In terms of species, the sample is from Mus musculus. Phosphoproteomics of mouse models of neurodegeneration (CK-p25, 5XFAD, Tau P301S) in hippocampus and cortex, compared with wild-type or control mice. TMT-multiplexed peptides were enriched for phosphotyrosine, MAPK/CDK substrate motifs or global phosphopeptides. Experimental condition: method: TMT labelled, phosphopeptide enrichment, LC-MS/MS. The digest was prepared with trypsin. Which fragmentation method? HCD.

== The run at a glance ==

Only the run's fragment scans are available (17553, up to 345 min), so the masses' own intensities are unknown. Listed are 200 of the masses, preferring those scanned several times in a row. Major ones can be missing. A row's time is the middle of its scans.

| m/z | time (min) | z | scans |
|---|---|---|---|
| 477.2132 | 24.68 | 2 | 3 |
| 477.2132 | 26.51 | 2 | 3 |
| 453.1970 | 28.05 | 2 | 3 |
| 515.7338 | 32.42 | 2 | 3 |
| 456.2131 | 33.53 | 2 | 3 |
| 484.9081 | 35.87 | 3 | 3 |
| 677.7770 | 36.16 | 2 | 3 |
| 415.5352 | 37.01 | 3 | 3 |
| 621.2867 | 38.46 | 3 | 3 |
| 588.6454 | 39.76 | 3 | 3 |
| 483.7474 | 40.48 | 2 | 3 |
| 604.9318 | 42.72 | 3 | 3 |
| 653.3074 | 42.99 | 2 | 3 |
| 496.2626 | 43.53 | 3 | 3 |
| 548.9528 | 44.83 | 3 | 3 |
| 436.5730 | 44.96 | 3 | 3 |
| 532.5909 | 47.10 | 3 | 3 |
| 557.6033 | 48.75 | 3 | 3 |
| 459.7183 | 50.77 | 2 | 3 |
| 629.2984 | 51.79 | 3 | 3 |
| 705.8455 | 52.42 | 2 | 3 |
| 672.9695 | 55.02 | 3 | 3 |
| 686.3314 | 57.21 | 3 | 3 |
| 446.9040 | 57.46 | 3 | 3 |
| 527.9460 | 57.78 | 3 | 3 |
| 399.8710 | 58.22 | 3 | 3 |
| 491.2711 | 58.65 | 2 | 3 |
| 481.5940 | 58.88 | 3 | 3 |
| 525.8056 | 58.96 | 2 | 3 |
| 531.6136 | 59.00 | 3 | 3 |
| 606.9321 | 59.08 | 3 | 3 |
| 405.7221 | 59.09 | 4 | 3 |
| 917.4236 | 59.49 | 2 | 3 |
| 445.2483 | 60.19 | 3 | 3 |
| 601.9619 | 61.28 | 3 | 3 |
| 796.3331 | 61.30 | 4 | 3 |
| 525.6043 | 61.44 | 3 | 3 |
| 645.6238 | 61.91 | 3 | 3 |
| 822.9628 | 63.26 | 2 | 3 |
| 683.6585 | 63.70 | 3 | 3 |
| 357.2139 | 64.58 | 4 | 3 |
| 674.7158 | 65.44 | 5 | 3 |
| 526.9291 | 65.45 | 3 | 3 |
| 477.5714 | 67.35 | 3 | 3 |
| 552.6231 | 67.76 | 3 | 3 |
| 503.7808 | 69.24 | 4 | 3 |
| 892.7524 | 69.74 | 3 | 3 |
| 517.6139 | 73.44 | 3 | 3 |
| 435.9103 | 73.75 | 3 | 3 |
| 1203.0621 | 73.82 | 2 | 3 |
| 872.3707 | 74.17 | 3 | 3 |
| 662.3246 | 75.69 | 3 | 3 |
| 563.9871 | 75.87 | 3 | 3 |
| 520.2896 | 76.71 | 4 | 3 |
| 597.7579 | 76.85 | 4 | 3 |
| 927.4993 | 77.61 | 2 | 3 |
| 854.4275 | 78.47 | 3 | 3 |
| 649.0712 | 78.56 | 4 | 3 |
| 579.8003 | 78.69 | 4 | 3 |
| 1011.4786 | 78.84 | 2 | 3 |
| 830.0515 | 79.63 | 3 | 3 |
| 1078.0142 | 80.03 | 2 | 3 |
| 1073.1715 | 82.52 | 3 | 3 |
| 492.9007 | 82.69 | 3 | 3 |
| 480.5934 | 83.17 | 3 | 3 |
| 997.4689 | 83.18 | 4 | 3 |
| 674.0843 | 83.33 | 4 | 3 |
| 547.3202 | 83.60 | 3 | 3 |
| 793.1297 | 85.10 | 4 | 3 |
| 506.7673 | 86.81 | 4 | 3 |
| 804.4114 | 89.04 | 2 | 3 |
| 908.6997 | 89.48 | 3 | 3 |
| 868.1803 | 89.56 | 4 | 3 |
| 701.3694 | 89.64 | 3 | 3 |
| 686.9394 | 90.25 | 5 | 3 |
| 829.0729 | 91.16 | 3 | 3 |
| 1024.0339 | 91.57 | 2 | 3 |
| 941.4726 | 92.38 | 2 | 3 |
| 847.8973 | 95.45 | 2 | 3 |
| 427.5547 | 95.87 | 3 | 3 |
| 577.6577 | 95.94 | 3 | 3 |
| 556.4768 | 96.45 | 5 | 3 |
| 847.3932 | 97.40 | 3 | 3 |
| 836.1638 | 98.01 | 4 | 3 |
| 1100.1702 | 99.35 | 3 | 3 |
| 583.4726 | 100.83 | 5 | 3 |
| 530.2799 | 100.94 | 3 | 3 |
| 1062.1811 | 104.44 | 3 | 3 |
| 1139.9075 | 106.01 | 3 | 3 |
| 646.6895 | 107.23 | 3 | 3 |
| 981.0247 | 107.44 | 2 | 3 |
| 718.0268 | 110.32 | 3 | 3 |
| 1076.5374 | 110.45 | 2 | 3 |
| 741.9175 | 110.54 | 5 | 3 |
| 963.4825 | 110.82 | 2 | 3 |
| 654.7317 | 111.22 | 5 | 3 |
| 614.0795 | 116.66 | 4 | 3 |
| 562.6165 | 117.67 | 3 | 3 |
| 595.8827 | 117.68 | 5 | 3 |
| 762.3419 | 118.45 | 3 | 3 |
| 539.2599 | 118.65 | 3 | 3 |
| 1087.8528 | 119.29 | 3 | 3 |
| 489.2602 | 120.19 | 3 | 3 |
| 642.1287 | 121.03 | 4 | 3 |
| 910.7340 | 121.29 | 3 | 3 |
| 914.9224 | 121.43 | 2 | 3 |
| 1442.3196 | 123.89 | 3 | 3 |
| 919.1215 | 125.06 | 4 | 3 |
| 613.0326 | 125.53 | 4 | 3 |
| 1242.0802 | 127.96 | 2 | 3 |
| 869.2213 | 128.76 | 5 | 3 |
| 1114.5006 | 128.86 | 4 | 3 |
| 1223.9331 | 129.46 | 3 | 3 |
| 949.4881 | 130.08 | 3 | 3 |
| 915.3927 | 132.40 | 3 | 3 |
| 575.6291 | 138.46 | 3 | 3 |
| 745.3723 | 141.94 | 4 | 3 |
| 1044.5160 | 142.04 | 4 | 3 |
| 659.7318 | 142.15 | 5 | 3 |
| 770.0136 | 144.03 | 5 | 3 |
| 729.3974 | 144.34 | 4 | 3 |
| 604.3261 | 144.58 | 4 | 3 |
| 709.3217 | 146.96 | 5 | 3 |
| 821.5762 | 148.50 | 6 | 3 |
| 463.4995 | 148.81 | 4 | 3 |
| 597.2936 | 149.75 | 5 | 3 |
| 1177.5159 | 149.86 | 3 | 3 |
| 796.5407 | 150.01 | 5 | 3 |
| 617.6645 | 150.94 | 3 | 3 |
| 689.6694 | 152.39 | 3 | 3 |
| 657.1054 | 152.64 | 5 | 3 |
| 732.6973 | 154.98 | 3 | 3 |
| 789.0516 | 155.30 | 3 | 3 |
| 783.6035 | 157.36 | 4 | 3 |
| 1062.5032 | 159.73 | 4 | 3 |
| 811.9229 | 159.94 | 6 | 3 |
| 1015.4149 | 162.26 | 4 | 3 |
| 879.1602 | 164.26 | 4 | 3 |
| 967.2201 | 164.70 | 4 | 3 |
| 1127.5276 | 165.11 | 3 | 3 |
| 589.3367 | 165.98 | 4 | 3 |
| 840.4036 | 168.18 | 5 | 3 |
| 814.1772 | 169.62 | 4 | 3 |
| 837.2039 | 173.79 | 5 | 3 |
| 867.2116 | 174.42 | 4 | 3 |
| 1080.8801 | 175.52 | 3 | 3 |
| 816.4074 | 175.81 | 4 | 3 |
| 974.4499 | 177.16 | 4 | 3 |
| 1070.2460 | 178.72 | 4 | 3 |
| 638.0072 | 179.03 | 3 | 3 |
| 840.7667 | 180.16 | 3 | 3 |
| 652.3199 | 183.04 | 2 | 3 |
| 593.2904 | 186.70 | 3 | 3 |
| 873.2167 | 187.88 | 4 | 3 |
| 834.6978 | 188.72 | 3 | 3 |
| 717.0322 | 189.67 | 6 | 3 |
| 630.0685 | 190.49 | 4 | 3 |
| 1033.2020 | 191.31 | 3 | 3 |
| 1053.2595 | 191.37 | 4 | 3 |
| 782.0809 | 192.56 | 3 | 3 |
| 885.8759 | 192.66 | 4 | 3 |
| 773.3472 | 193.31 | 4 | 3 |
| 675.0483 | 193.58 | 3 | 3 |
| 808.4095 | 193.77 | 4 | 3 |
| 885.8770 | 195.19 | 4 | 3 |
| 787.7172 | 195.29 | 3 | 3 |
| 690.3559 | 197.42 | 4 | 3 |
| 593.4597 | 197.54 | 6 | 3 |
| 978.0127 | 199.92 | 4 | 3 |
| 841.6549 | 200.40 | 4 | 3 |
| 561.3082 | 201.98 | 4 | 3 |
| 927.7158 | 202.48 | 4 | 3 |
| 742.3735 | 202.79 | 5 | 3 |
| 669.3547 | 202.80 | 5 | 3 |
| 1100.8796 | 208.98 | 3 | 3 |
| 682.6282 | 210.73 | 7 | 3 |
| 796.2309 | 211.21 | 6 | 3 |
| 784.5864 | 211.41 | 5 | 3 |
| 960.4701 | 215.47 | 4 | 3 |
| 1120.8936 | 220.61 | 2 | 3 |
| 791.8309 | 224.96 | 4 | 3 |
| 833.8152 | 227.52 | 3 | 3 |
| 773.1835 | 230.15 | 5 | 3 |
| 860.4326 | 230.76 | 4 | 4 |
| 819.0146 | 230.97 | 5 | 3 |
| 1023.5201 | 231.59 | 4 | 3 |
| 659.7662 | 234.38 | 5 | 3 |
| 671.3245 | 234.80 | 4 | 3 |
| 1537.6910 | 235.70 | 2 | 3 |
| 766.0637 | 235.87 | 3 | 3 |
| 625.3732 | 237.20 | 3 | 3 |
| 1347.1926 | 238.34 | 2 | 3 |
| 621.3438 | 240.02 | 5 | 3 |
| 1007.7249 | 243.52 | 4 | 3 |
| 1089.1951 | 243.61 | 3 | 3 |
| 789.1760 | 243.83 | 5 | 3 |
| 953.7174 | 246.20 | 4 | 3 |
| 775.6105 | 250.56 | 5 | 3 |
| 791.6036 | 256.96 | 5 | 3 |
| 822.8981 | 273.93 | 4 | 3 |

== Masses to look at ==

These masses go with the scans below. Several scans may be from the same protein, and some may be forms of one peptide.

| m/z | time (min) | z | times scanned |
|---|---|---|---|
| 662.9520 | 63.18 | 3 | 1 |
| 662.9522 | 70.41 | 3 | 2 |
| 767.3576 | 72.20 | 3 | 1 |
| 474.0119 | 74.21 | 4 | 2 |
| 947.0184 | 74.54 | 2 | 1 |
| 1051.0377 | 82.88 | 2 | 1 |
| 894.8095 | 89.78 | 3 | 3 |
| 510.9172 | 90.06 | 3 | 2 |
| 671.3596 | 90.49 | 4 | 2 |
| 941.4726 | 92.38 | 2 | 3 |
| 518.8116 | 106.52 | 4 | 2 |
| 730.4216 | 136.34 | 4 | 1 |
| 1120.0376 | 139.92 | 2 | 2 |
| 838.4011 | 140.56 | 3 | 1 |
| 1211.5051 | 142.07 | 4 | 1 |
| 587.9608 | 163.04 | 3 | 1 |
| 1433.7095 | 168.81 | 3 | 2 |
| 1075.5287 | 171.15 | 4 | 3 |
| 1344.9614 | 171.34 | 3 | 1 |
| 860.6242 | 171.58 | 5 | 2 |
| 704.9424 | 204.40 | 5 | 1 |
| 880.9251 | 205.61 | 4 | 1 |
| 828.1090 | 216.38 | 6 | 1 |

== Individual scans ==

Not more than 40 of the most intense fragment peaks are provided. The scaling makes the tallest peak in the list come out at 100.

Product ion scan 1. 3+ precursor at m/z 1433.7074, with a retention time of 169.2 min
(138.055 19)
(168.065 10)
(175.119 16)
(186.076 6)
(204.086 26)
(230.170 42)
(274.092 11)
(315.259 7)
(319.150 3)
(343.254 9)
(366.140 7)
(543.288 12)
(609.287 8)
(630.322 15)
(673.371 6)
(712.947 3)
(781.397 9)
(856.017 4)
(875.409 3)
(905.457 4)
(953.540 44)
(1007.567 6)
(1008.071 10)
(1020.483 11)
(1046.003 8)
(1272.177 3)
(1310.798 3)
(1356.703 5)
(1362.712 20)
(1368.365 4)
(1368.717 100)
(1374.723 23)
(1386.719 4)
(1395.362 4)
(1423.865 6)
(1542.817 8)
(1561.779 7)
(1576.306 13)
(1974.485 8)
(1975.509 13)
Best hit: (+229.16)-ISENYS(+79.97)DK(+229.16)S(+79.97)DVENADESSSSILK(+229.16)PLISPAAER
Confidence: 50%
Competing matches: (+229.16)-ISENYS(+79.97)DK(+229.16)SDVENADESS(+79.97)SSILK(+229.16)PLISPAAER (15%); (+229.16)-ISENYS(+79.97)DK(+229.16)SDVENADES(+79.97)SSSILK(+229.16)PLISPAAER (10%); none of these (25%)
The peaks do not settle the modification site.
Peak labels, assuming the first: 175.12 y1, 230.17 intact tag, 315.26 a1, 343.25 b1, 543.29 y5, 630.32 y6, 673.37 b4, 856.02 y14(2+), 905.46 b6-98, 953.54 y9, 1007.57 y17(2+), 1008.07 y17(2+) 13C, 1020.48 b7-98, 1310.80 y10

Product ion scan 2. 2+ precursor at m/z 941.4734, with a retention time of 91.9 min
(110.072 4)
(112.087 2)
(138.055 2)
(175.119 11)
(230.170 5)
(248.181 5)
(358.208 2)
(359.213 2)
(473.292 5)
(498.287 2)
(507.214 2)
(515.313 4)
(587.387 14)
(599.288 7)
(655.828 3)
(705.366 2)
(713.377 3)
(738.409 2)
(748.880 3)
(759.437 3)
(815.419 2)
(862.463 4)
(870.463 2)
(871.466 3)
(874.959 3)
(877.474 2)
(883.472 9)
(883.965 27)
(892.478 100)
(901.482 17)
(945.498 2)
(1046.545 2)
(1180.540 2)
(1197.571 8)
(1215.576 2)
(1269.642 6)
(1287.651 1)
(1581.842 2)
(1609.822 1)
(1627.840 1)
Best hit: (+229.16)-ERPGS(+79.97)TGEGDLVSLR
Confidence: 98%
Peak labels: 112.09 imm R-17, 175.12 y1, 230.17 intact tag, 358.21 y3-17, 359.21 b1, 498.29 b2-17, 515.31 b2, 587.39 y5, 599.29 b10-98(2+), 655.83 b11-98(2+), 705.37 b12-98(2+), 713.38 y14-98(2+), 738.41 b5-98, 748.88 b13-98(2+), 759.44 y7, 870.46 y8-18, 892.48 precursor-98(2+), 945.50 y9, 1046.55 y10, 1197.57 b10-98, 1269.64 y13-98

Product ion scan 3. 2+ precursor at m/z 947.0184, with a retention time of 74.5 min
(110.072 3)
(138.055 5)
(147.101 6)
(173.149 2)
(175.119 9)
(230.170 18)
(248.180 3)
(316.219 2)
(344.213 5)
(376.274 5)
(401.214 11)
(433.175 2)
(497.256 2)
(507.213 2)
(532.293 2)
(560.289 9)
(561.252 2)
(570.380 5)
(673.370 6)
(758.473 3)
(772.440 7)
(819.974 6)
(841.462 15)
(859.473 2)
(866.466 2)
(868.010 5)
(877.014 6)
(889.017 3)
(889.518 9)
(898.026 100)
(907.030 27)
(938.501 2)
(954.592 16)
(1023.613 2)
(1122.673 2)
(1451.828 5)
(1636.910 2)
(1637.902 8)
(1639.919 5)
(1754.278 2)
Best hit: (+229.16)-NSELVS(+79.97)PVK(+229.16)PER
Confidence: 99%
Peak labels: 175.12 y1, 230.17 intact tag, 316.22 a1, 344.21 b1, 401.21 y3, 532.29 a3, 560.29 b3, 673.37 b4, 758.47 y4, 772.44 b5, 841.46 b6-98, 898.03 precursor-98(2+), 938.50 precursor-17(2+), 954.59 y6, 1023.61 y7-98, 1122.67 y8-98, 1451.83 y11-98

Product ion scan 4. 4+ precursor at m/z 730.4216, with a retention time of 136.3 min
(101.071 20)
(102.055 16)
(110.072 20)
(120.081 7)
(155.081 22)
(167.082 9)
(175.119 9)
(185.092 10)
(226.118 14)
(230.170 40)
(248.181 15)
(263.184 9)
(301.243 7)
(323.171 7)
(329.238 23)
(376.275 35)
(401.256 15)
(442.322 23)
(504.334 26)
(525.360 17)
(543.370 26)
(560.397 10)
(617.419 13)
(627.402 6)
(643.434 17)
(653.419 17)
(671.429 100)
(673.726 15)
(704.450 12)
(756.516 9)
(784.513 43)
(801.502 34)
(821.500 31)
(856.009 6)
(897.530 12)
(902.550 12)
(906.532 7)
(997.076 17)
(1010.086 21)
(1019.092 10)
Best hit: (+229.16)-VITQIPGATS(+79.97)PGK(+229.16)VETPSLQK(+229.16)
Confidence: 95%
Peak labels: 101.07 imm Q, 102.06 imm E, 155.08 int PG, 167.08 int PS-18, 185.09 int PS, 226.12 int PGA, 230.17 intact tag, 301.24 a1, 329.24 b1, 376.28 y1, 401.26 y5(2+), 442.32 b2, 504.33 y2, 525.36 b3-18, 543.37 b3, 617.42 y3, 643.43 a4, 653.42 b4-18, 671.43 b4, 704.45 y4, 756.52 a5, 784.51 b5, 801.50 y5, 821.50 y11(2+), 856.01 y12-98(2+), 902.55 y6, 906.53 y13-98(2+), 1019.09 y16-98(2+)

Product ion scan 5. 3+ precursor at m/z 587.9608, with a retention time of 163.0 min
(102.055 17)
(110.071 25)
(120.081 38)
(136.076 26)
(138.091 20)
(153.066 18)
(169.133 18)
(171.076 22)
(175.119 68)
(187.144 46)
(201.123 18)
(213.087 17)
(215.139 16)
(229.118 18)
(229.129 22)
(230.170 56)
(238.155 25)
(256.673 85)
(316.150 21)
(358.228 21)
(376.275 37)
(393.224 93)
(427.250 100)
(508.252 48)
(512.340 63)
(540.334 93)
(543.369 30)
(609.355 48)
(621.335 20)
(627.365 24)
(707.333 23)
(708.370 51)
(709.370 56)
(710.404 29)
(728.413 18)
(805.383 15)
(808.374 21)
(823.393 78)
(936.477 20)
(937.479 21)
Best hit: (+229.16)-AGS(+79.97)ISTLDSLDFAR
Confidence: 99%
Peak labels: 120.08 imm F, 175.12 y1, 187.14 int TL-28, 201.12 int IS, 215.14 int TL, 229.12 int LD, 229.13 y2-17, 230.17 intact tag, 316.15 int LDS, 358.23 b2, 393.22 y3, 427.25 b3-98, 508.25 y4, 540.33 b4-98, 621.34 y5, 627.37 b5-98, 707.33 b5-18, 708.37 y6, 728.41 b6-98, 805.38 y7-18, 808.37 b6-18, 823.39 y7, 936.48 y8, 937.48 y8 13C

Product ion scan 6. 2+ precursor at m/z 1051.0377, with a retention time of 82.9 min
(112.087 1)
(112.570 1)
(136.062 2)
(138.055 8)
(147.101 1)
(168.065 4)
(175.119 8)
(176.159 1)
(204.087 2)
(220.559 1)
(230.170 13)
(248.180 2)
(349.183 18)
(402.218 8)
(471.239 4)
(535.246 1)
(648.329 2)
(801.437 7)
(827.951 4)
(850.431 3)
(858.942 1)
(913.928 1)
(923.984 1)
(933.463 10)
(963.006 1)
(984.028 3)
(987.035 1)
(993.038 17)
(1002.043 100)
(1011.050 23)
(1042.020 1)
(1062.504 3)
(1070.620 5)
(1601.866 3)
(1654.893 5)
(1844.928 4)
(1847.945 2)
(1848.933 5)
Best hit: (+229.16)-GDS(+79.97)LK(+229.16)EPTSIADSSR
Confidence: 99%
Peak labels: 112.09 imm R-17, 175.12 y1, 230.17 intact tag, 349.18 y3, 402.22 b2, 471.24 b3-98, 535.25 y5, 648.33 y6, 801.44 y13-98(2+), 827.95 b12-98(2+), 850.43 y13(2+), 933.46 y9, 1002.04 precursor-98(2+), 1042.02 precursor-18(2+), 1062.50 y10, 1070.62 b6-98, 1601.87 y13-98, 1654.89 b12-98

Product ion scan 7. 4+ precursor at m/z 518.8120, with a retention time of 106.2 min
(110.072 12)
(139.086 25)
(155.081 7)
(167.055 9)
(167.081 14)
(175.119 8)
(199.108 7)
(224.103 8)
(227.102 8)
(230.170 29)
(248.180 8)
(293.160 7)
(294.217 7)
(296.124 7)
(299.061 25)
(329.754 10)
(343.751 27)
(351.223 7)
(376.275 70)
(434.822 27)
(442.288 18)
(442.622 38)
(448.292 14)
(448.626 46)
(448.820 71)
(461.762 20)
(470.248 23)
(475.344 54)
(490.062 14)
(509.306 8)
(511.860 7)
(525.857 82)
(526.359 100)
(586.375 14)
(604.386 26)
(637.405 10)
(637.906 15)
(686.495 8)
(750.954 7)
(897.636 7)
Best hit: (+229.16)-K(+229.16)VPLPGPGS(+79.97)PEVK(+229.16)
Confidence: 99%
Peak labels: 155.08 int PG, 199.11 int PE-28, 227.10 int PE, 230.17 intact tag, 294.22 b1(2+), 343.75 b2(2+), 351.22 y4(2+), 376.28 y1, 448.82 b4(2+), 475.34 y2, 525.86 b6(2+), 526.36 b6(2+) 13C, 586.38 y3-18, 604.39 y3, 637.41 b9-98(2+), 637.91 b9-98(2+) 13C, 686.50 b2

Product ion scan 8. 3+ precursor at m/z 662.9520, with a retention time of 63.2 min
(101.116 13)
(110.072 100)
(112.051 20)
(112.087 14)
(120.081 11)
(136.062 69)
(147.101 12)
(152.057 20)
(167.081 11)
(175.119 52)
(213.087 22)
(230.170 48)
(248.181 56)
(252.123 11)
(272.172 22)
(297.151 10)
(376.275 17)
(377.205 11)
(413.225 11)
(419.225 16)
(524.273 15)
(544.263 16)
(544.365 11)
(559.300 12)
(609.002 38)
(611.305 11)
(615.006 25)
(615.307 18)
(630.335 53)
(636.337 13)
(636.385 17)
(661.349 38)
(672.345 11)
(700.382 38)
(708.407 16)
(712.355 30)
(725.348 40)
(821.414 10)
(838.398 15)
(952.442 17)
Best hit: (+229.16)-M(+15.99)FSNPDNGS(+79.97)PAMTHR
Confidence: 99%
Peak labels: 110.07 imm H, 112.09 imm R-17, 120.08 imm F, 175.12 y1, 230.17 intact tag, 377.21 b1, 413.23 y3, 524.27 b2, 544.26 y4, 611.31 b3, 615.31 y5, 661.35 b4-64, 712.36 y6, 725.35 b4, 838.40 y8-98, 952.44 y9-98

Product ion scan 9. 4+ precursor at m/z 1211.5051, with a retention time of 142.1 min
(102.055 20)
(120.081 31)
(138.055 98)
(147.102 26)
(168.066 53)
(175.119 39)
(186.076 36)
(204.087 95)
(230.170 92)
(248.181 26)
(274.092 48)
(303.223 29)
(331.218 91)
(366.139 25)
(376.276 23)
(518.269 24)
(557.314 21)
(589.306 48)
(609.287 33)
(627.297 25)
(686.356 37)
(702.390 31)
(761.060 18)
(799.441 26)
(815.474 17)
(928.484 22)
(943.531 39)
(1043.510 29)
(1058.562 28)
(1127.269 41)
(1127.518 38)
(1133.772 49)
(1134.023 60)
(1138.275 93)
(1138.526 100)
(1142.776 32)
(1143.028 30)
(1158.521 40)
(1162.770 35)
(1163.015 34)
Best hit: unidentified

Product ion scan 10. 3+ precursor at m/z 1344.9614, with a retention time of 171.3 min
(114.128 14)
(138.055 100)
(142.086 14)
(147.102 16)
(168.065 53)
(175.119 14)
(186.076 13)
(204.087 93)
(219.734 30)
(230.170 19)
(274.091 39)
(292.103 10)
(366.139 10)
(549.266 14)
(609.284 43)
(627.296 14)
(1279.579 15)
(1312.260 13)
Best hit: no confident match

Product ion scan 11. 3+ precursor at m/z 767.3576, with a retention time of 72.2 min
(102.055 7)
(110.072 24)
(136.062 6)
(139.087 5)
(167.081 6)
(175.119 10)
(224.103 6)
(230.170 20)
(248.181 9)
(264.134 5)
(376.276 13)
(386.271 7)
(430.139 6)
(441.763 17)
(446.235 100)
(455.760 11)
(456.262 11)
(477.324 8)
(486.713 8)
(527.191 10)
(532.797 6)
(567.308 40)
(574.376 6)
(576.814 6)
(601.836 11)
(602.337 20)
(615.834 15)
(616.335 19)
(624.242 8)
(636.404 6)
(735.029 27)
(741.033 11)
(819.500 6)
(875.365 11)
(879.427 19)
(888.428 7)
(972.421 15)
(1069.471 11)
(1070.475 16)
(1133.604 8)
Best hit: (+229.16)-RLPGPC(+57.02)PGS(+79.97)PPPC(+57.02)GDPSSR
Confidence: 90%
Peak labels: 175.12 y1, 230.17 intact tag, 386.27 b1, 430.14 int PC(+57.02)GD, 446.24 y4, 455.76 b6(2+), 456.26 b6(2+) 13C, 486.71 y9(2+), 527.19 int PPC(+57.02)GD, 532.80 b8(2+), 567.31 b9-98(2+), 615.83 b10-98(2+), 616.34 b10-98(2+) 13C, 624.24 int PPPC(+57.02)GD, 636.40 b4-17, 875.37 y8, 972.42 y9, 1069.47 y10, 1133.60 b9-98

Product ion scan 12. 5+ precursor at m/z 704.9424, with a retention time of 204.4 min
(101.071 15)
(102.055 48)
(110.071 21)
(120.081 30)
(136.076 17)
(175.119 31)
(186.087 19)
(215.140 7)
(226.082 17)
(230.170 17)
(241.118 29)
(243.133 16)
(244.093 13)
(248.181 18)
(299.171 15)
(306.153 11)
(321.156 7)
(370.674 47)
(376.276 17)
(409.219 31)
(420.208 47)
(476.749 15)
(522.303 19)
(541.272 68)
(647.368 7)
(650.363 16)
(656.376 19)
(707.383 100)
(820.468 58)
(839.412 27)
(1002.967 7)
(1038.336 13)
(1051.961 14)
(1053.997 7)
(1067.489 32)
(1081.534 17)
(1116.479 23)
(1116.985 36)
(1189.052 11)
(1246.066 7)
Best hit: (+229.16)-DHEEVLEIPDRDS(+79.97)EEELENIIGQIAYR
Confidence: 99%
Peak labels: 101.07 imm Q, 102.06 imm E, 110.07 imm H, 136.08 imm Y, 175.12 y1, 186.09 int GQ, 215.14 int LE-28, 226.08 int EN-18, 230.17 intact tag, 243.13 int LE, 244.09 int EN, 299.17 int IGQ, 306.15 b3(2+), 321.16 y2-17, 370.67 b4(2+), 409.22 y3, 420.21 b5(2+), 476.75 b6(2+), 522.30 y4, 541.27 b7(2+), 650.36 y5, 707.38 y6, 820.47 y7, 839.41 b5, 1002.97 b15-98(2+), 1051.96 b15(2+), 1067.49 b16-98(2+), 1081.53 b7, 1116.48 b16(2+), 1116.99 b16(2+) 13C

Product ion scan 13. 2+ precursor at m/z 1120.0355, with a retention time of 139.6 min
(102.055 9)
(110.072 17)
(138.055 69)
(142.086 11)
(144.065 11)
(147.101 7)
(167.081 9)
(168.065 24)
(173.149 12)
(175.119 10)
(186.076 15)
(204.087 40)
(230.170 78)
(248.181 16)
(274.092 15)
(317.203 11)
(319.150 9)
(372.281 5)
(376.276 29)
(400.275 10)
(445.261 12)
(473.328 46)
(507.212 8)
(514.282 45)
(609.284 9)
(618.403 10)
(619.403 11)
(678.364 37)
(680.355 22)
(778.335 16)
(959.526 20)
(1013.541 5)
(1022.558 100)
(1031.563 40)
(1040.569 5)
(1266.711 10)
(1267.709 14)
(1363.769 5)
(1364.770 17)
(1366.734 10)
Best hit: (+229.16)-SQS(+79.97)PS(+79.97)PPPLPEDLEK(+229.16)
Confidence: 99%
Peak labels: 102.06 imm E, 230.17 intact tag, 317.20 b1, 376.28 y1, 445.26 b2, 514.28 b3-98, 618.40 y3, 778.34 b5-98, 959.53 y6, 1266.71 y9, 1267.71 y9 13C, 1363.77 y10

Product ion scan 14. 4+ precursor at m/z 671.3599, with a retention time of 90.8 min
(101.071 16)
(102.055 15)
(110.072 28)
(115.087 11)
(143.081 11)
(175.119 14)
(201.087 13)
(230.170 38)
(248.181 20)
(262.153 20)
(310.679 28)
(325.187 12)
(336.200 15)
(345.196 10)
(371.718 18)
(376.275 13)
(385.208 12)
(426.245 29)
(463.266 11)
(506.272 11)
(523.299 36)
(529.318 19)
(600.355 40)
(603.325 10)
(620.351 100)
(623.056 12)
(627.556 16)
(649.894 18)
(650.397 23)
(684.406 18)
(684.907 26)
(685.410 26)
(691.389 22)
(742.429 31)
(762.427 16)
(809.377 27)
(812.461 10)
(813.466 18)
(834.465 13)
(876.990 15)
Best hit: (+229.16)-DLAAAAAQK(+229.16)S(+79.97)PSAEAAAPPPGPR
Confidence: 90%
Competing matches: (+229.16)-DLAAAAAQK(+229.16)SPS(+79.97)AEAAAPPPGPR (10%)
The peaks do not settle the modification site.
Peak labels, assuming the first: 101.07 imm Q, 102.06 imm E, 115.09 int AA-28, 143.08 int AA, 175.12 y1, 201.09 int AE, 230.17 intact tag, 262.15 y5(2+), 310.68 y6(2+), 345.20 b1, 426.25 y4, 506.27 y5-17, 523.30 y5, 529.32 b3, 600.36 b4, 603.33 y6-17, 620.35 y6, 649.89 b9(2+), 650.40 b9(2+) 13C, 684.41 b10-98(2+), 684.91 b10-98(2+) 13C, 685.41 b10-98(2+) 13C2, 691.39 y7, 742.43 b6, 762.43 y8, 813.47 b7

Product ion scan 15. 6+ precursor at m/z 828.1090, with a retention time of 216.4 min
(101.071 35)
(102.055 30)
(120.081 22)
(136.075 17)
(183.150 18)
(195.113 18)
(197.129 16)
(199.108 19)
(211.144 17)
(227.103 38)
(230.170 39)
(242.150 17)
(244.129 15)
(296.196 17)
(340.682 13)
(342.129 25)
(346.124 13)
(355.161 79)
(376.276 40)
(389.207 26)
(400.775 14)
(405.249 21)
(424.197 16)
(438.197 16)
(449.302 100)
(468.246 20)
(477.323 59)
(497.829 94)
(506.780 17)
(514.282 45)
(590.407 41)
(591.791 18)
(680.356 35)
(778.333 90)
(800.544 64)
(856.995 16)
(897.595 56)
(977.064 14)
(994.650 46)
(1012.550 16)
Best hit: (+229.16)-SQS(+79.97)PS(+79.97)PPPLPEDLEK(+229.16)APVVLQPEQIVSEEETPPPLLTK(+229.16)
Confidence: 55%
Competing matches: (+229.16)-S(+79.97)QSPS(+79.97)PPPLPEDLEK(+229.16)APVVLQPEQIVSEEETPPPLLTK(+229.16) (5%); none of these (40%)
The peaks do not settle the modification site.
Peak labels, assuming the first: 101.07 imm Q, 102.06 imm E, 183.15 int PL-28, 195.11 int PP, 197.13 int PV, 199.11 int TP, 211.14 int PL, 227.10 int PE, 230.17 intact tag, 242.15 int LQ, 296.20 int PVV, 342.13 int PED, 346.12 int SEE, 355.16 int QPE, 376.28 y1, 400.78 y5(2+), 405.25 int PPPL, 449.30 y6(2+), 468.25 int LQPE, 477.32 y2, 497.83 y7(2+), 514.28 b3-98, 590.41 y3, 778.33 b5-98, 800.54 y5, 897.60 y6, 994.65 y7

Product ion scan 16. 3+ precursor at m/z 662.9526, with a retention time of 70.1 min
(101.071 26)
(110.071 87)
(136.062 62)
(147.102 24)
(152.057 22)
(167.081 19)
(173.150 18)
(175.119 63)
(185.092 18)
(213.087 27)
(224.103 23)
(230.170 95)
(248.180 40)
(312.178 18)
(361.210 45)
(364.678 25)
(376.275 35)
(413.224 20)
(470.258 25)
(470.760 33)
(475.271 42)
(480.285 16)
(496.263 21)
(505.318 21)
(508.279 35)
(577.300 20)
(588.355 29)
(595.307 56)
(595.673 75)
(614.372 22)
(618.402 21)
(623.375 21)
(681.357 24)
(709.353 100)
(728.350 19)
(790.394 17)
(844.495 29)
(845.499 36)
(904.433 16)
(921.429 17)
Best hit: (+229.16)-MFSNPDNGS(+79.97)PAM(+15.99)THR
Confidence: 99%
Peak labels: 110.07 imm H, 175.12 y1, 230.17 intact tag, 312.18 y2, 361.21 b1, 364.68 y6(2+), 413.22 y3, 480.29 a2, 496.26 y4-64, 508.28 b2, 577.30 b3-18, 595.31 b3, 681.36 a4, 709.35 b4, 728.35 y6, 921.43 b6

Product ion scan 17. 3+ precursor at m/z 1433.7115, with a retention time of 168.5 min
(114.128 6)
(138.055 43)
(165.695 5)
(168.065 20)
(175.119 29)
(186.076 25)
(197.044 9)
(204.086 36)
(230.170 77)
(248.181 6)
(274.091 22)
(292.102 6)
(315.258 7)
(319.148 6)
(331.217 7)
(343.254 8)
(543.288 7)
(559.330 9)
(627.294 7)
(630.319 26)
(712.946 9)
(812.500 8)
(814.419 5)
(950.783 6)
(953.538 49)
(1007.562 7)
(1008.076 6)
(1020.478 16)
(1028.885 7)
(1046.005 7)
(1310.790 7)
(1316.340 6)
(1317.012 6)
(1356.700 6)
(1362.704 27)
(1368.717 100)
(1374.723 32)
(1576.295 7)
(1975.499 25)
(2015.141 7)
Best hit: (+229.16)-ISENYS(+79.97)DK(+229.16)S(+79.97)DVENADESSSSILK(+229.16)PLISPAAER
Confidence: 30%
Competing matches: (+229.16)-ISENYS(+79.97)DK(+229.16)SDVENADESSS(+79.97)SILK(+229.16)PLISPAAER (10%); (+229.16)-ISENYS(+79.97)DK(+229.16)SDVENADES(+79.97)SSSILK(+229.16)PLISPAAER (10%); (+229.16)-ISENYS(+79.97)DK(+229.16)SDVENADESS(+79.97)SSILK(+229.16)PLISPAAER (10%); none of these (40%)
The peaks do not settle the modification site.
Peak labels, assuming the first: 175.12 y1, 230.17 intact tag, 315.26 a1, 343.25 b1, 543.29 y5, 559.33 b3, 630.32 y6, 812.50 y13(2+), 953.54 y9, 1007.56 y17(2+), 1020.48 b7-98, 1310.79 y10

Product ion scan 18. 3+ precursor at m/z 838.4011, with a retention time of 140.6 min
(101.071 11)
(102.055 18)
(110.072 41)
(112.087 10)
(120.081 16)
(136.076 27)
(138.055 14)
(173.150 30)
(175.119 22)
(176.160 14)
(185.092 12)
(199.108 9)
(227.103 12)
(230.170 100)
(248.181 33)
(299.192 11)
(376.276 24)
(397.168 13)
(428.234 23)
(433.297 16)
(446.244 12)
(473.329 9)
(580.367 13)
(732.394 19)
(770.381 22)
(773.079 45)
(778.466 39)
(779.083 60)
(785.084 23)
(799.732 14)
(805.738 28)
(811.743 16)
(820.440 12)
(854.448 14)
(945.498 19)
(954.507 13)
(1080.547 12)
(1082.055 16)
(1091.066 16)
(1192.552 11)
Best hit: (+229.16)-S(+79.97)EPSLEPESFRS(+79.97)PTFGK(+229.16)
Confidence: 70%
Competing matches: (+229.16)-SEPS(+79.97)LEPESFRS(+79.97)PTFGK(+229.16) (20%); (+229.16)-S(+79.97)EPSLEPES(+79.97)FRSPTFGK(+229.16) (5%)
The peaks do not settle the modification site.
Peak labels, assuming the first: 102.06 imm E, 112.09 imm R-17, 120.08 imm F, 230.17 intact tag, 376.28 y1, 397.17 b1, 428.23 b2-98, 433.30 y2, 580.37 y3, 732.39 y11-98(2+), 778.47 y5, 805.74 precursor-98(3+), 854.45 b6-98, 945.50 y15-98(2+), 1080.55 b8-98

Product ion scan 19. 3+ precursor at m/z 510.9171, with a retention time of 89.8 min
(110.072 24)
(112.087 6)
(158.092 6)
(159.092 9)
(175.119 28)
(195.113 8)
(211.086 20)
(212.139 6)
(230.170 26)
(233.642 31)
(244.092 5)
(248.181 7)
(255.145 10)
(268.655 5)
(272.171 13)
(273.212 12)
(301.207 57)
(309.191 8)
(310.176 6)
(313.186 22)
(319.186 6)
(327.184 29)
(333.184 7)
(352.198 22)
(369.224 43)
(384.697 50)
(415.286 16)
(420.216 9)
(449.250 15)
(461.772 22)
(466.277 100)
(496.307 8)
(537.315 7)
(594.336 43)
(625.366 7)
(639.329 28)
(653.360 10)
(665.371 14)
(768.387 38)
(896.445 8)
Best hit: (+229.16)-APS(+79.97)WDAGAPPPR
Confidence: 99%
Peak labels: 112.09 imm R-17, 158.09 y1-17, 159.09 imm W, 175.12 y1, 195.11 int PP, 230.17 intact tag, 233.64 y4(2+), 244.09 int DAG, 255.15 y2-17, 272.17 y2, 273.21 a1, 301.21 b1, 352.20 y3-17, 369.22 y3, 449.25 y4-17, 466.28 y4, 537.32 y5, 594.34 y6, 653.36 b4-98, 665.37 y7, 768.39 b5-98, 896.45 b7-98

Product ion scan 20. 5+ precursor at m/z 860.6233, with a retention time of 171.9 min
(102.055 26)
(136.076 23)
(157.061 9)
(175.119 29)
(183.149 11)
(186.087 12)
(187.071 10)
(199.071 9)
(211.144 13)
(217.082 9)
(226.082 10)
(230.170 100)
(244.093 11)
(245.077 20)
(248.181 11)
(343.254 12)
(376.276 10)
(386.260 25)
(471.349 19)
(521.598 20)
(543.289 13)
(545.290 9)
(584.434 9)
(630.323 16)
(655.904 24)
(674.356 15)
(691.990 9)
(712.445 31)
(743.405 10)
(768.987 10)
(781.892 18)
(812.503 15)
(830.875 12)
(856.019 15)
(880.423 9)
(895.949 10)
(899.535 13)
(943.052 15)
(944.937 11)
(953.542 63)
Best hit: (+229.16)-IS(+79.97)ENYSDK(+229.16)S(+79.97)DVENADESSSSILK(+229.16)PLISPAAER
Confidence: 20%
Competing matches: (+229.16)-IS(+79.97)ENYS(+79.97)DK(+229.16)SDVENADESSSSILK(+229.16)PLISPAAER (15%); (+229.16)-IS(+79.97)ENY(+79.97)SDK(+229.16)SDVENADESSSSILK(+229.16)PLISPAAER (10%); (+229.16)-ISENY(+79.97)SDK(+229.16)S(+79.97)DVENADESSSSILK(+229.16)PLISPAAER (10%); none of these (45%)
The peaks do not settle the modification site.
Peak labels, assuming the first: 102.06 imm E, 136.08 imm Y, 175.12 y1, 183.15 int PL-28, 186.09 int NA, 187.07 int AD, 199.07 int ES-18, 211.14 int PL, 217.08 int ES, 226.08 int EN-18, 230.17 intact tag, 244.09 int EN, 245.08 int DE, 343.25 b1, 471.35 int LK(+229.16), 543.29 y5, 584.43 int ILK(+229.16), 630.32 y6, 655.90 y10(2+), 712.45 y11(2+), 743.41 y7, 768.99 y12(2+), 812.50 y13(2+), 856.02 y14(2+), 899.54 y15(2+), 943.05 y16(2+), 953.54 y9

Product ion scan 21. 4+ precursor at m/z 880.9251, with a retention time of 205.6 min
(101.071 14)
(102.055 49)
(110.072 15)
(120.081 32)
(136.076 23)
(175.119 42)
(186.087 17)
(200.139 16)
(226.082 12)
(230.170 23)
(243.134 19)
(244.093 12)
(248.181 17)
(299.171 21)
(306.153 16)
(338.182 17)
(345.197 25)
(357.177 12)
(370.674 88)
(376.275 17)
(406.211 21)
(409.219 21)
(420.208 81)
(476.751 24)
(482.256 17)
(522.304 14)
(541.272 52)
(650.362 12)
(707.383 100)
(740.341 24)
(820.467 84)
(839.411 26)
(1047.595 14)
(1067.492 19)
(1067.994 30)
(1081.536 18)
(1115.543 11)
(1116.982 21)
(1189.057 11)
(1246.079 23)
Same neutral mass as scan 12, at another charge. Recurring here: scan 12's b7, b7(2+), y1, y3, y4, y5, y6 and y7.
Best hit: (+229.16)-DHEEVLEIPDRDS(+79.97)EEELENIIGQIAYR
Confidence: 99%
Peak labels: 101.07 imm Q, 102.06 imm E, 110.07 imm H, 136.08 imm Y, 175.12 y1, 186.09 int GQ, 226.08 int EN-18, 230.17 intact tag, 243.13 int LE, 244.09 int EN, 299.17 int IGQ, 306.15 b3(2+), 338.18 y2, 345.20 b1, 357.18 int LEN, 370.67 b4(2+), 409.22 y3, 420.21 b5(2+), 476.75 b6(2+), 482.26 b2, 522.30 y4, 541.27 b7(2+), 650.36 y5, 707.38 y6, 740.34 b4, 820.47 y7, 839.41 b5, 1047.60 y9, 1067.49 b16-98(2+), 1067.99 b16-98(2+) 13C, 1081.54 b7

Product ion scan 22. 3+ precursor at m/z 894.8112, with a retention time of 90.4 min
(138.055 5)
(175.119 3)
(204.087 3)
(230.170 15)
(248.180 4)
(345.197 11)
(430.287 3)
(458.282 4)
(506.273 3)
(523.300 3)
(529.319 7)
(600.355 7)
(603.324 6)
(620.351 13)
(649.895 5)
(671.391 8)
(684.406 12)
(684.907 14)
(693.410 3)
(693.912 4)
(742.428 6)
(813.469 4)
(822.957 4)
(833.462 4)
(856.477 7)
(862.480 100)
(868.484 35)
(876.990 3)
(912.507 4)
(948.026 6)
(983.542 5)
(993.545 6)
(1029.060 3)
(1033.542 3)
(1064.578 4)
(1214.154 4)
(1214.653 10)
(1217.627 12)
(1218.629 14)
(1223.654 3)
Same neutral mass as scan 14, at another charge and at about the same time. The peaks in common include that scan's b3, b4, b6, b7, b9(2+), y1, y5 and y6.
Best hit: (+229.16)-DLAAAAAQK(+229.16)S(+79.97)PSAEAAAPPPGPR
Confidence: 98%
Peak labels: 175.12 y1, 230.17 intact tag, 345.20 b1, 430.29 a2, 458.28 b2, 506.27 y5-17, 523.30 y5, 529.32 b3, 600.36 b4, 603.32 y6-17, 620.35 y6, 649.90 b9(2+), 671.39 b5, 684.41 b10-98(2+), 684.91 b10-98(2+) 13C, 742.43 b6, 813.47 b7, 833.46 y9, 1033.54 y11, 1217.63 y13, 1218.63 y13 13C

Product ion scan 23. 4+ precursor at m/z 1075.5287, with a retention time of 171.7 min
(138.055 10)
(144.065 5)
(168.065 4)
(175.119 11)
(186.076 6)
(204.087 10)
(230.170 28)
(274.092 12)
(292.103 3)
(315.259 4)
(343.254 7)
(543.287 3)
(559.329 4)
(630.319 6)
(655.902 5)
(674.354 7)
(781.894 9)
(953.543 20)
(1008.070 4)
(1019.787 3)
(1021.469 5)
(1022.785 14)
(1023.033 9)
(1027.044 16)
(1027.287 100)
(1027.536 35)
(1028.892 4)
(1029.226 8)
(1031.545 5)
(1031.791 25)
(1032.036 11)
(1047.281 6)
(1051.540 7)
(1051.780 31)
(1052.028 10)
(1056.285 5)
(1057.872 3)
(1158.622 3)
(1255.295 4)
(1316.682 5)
Best hit: not identified

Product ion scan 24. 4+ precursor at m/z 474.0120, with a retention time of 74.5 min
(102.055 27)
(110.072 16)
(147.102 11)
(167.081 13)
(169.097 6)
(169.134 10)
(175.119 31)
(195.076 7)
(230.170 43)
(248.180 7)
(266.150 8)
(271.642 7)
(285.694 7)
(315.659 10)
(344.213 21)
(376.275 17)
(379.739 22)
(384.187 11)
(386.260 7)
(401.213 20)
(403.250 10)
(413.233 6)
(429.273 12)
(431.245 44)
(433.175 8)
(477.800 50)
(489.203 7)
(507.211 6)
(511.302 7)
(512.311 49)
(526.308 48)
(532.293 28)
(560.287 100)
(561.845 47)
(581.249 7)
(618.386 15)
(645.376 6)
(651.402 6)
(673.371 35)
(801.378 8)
Same neutral mass as scan 3, at another charge and at about the same time. The peaks in common include scan 3's b1, b3, b4, y1 and y3.
Best hit: (+229.16)-NSELVS(+79.97)PVK(+229.16)PER
Confidence: 99%
Peak labels: 102.06 imm E, 175.12 y1, 230.17 intact tag, 344.21 b1, 379.74 y4(2+), 384.19 y3-17, 401.21 y3, 403.25 a2, 413.23 b2-18, 429.27 y5(2+), 431.25 b2, 477.80 y6(2+), 512.31 y7-98(2+), 532.29 a3, 560.29 b3, 561.85 y8-98(2+), 618.39 y9-98(2+), 645.38 a4, 673.37 b4

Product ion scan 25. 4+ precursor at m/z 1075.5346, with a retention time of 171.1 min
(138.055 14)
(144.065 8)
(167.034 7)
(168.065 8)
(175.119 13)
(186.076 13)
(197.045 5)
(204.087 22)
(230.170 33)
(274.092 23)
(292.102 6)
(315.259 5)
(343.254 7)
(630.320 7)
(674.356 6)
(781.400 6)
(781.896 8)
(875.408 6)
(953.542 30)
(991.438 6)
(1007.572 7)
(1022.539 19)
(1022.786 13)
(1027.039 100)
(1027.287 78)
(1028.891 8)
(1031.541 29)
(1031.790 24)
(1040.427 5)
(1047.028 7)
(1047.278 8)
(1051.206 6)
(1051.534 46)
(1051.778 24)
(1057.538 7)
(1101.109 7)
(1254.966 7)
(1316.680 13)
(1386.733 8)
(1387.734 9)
Best hit: (+229.16)-IS(+79.97)ENYSDK(+229.16)S(+79.97)DVENADESSSSILK(+229.16)PLISPAAER
Confidence: 10%
Competing matches: (+229.16)-IS(+79.97)ENYS(+79.97)DK(+229.16)SDVENADESSSSILK(+229.16)PLISPAAER (10%); (+229.16)-IS(+79.97)ENY(+79.97)SDK(+229.16)SDVENADESSSSILK(+229.16)PLISPAAER (10%); (+229.16)-ISENY(+79.97)SDK(+229.16)S(+79.97)DVENADESSSSILK(+229.16)PLISPAAER (5%); none of these (65%)
The peaks do not settle the modification site.
Peak labels, assuming the first: 175.12 y1, 230.17 intact tag, 315.26 a1, 343.25 b1, 630.32 y6, 953.54 y9, 1007.57 y17(2+)

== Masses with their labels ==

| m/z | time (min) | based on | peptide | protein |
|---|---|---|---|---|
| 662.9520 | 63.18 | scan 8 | (+229.16)-M(+15.99)FSNPDNGS(+79.97)PAMTHR | Slc4a4 |
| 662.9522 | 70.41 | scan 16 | (+229.16)-MFSNPDNGS(+79.97)PAM(+15.99)THR | Slc4a4 |
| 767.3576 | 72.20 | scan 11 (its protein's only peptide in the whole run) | (+229.16)-RLPGPC(+57.02)PGS(+79.97)PPPC(+57.02)GDPSSR | Cabp1 (rests on one peptide) |
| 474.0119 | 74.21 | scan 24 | (+229.16)-NSELVS(+79.97)PVK(+229.16)PER | Gprin1 |
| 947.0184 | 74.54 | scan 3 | (+229.16)-NSELVS(+79.97)PVK(+229.16)PER | Gprin1 |
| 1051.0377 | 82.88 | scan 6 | (+229.16)-GDS(+79.97)LK(+229.16)EPTSIADSSR | Zdhhc5 |
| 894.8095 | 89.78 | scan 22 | (+229.16)-DLAAAAAQK(+229.16)S(+79.97)PSAEAAAPPPGPR | Gprin1 |
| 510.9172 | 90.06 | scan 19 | (+229.16)-APS(+79.97)WDAGAPPPR | Gprin1 |
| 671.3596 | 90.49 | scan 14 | (+229.16)-DLAAAAAQK(+229.16)S(+79.97)PSAEAAAPPPGPR (site uncertain) | Gprin1 |
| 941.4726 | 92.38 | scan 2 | (+229.16)-ERPGS(+79.97)TGEGDLVSLR | Gprin1 |
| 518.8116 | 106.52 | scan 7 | (+229.16)-K(+229.16)VPLPGPGS(+79.97)PEVK(+229.16) | Caskin1 |
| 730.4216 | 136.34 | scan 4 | (+229.16)-VITQIPGATS(+79.97)PGK(+229.16)VETPSLQK(+229.16) | Gprin1 |
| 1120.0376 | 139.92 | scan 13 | (+229.16)-SQS(+79.97)PS(+79.97)PPPLPEDLEK(+229.16) | Acin1 |
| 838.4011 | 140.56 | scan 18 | (+229.16)-S(+79.97)EPSLEPESFRS(+79.97)PTFGK(+229.16) (site uncertain) | Zdhhc5 |
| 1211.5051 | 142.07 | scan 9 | not assigned | - |
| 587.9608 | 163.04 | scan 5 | (+229.16)-AGS(+79.97)ISTLDSLDFAR | Relch |
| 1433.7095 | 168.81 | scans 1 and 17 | (+229.16)-ISENYS(+79.97)DK(+229.16)S(+79.97)DVENADESSSSILK(+229.16)PLISPAAER (only a guess) | Slc4a4, if the peptide is right |
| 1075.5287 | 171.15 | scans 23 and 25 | (+229.16)-IS(+79.97)ENYSDK(+229.16)S(+79.97)DVENADESSSSILK(+229.16)PLISPAAER (only a guess) | Slc4a4, if the peptide is right |
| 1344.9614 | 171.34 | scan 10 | not assigned | - |
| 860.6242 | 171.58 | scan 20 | (+229.16)-IS(+79.97)ENYSDK(+229.16)S(+79.97)DVENADESSSSILK(+229.16)PLISPAAER (only a guess) | Slc4a4, if the peptide is right |
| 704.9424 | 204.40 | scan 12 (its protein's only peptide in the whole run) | (+229.16)-DHEEVLEIPDRDS(+79.97)EEELENIIGQIAYR | Slc4a1 (rests on one peptide) |
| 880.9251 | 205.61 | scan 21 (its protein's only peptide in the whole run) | (+229.16)-DHEEVLEIPDRDS(+79.97)EEELENIIGQIAYR | Slc4a1 (rests on one peptide) |
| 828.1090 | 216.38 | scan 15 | (+229.16)-SQS(+79.97)PS(+79.97)PPPLPEDLEK(+229.16)APVVLQPEQIVSEEETPPPLLTK(+229.16) (uncertain) | Acin1, if the peptide is right |

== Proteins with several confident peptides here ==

- Scans 2, 3, 4, 14, 19, 22 and 24: 5 peptides of G protein-regulated inducer of neurite outgrowth 1 (Gprin1, Q3UNH4). These scans cover residues 215-229, 364-375, 567-587, 682-704 and 712-723 of its 932 residues.
- Scans 6 and 18: 2 peptides of Palmitoyltransferase ZDHHC5 (Zdhhc5, Q8VDZ4). These scans cover residues 378-392 and 398-414 of its 715 residues.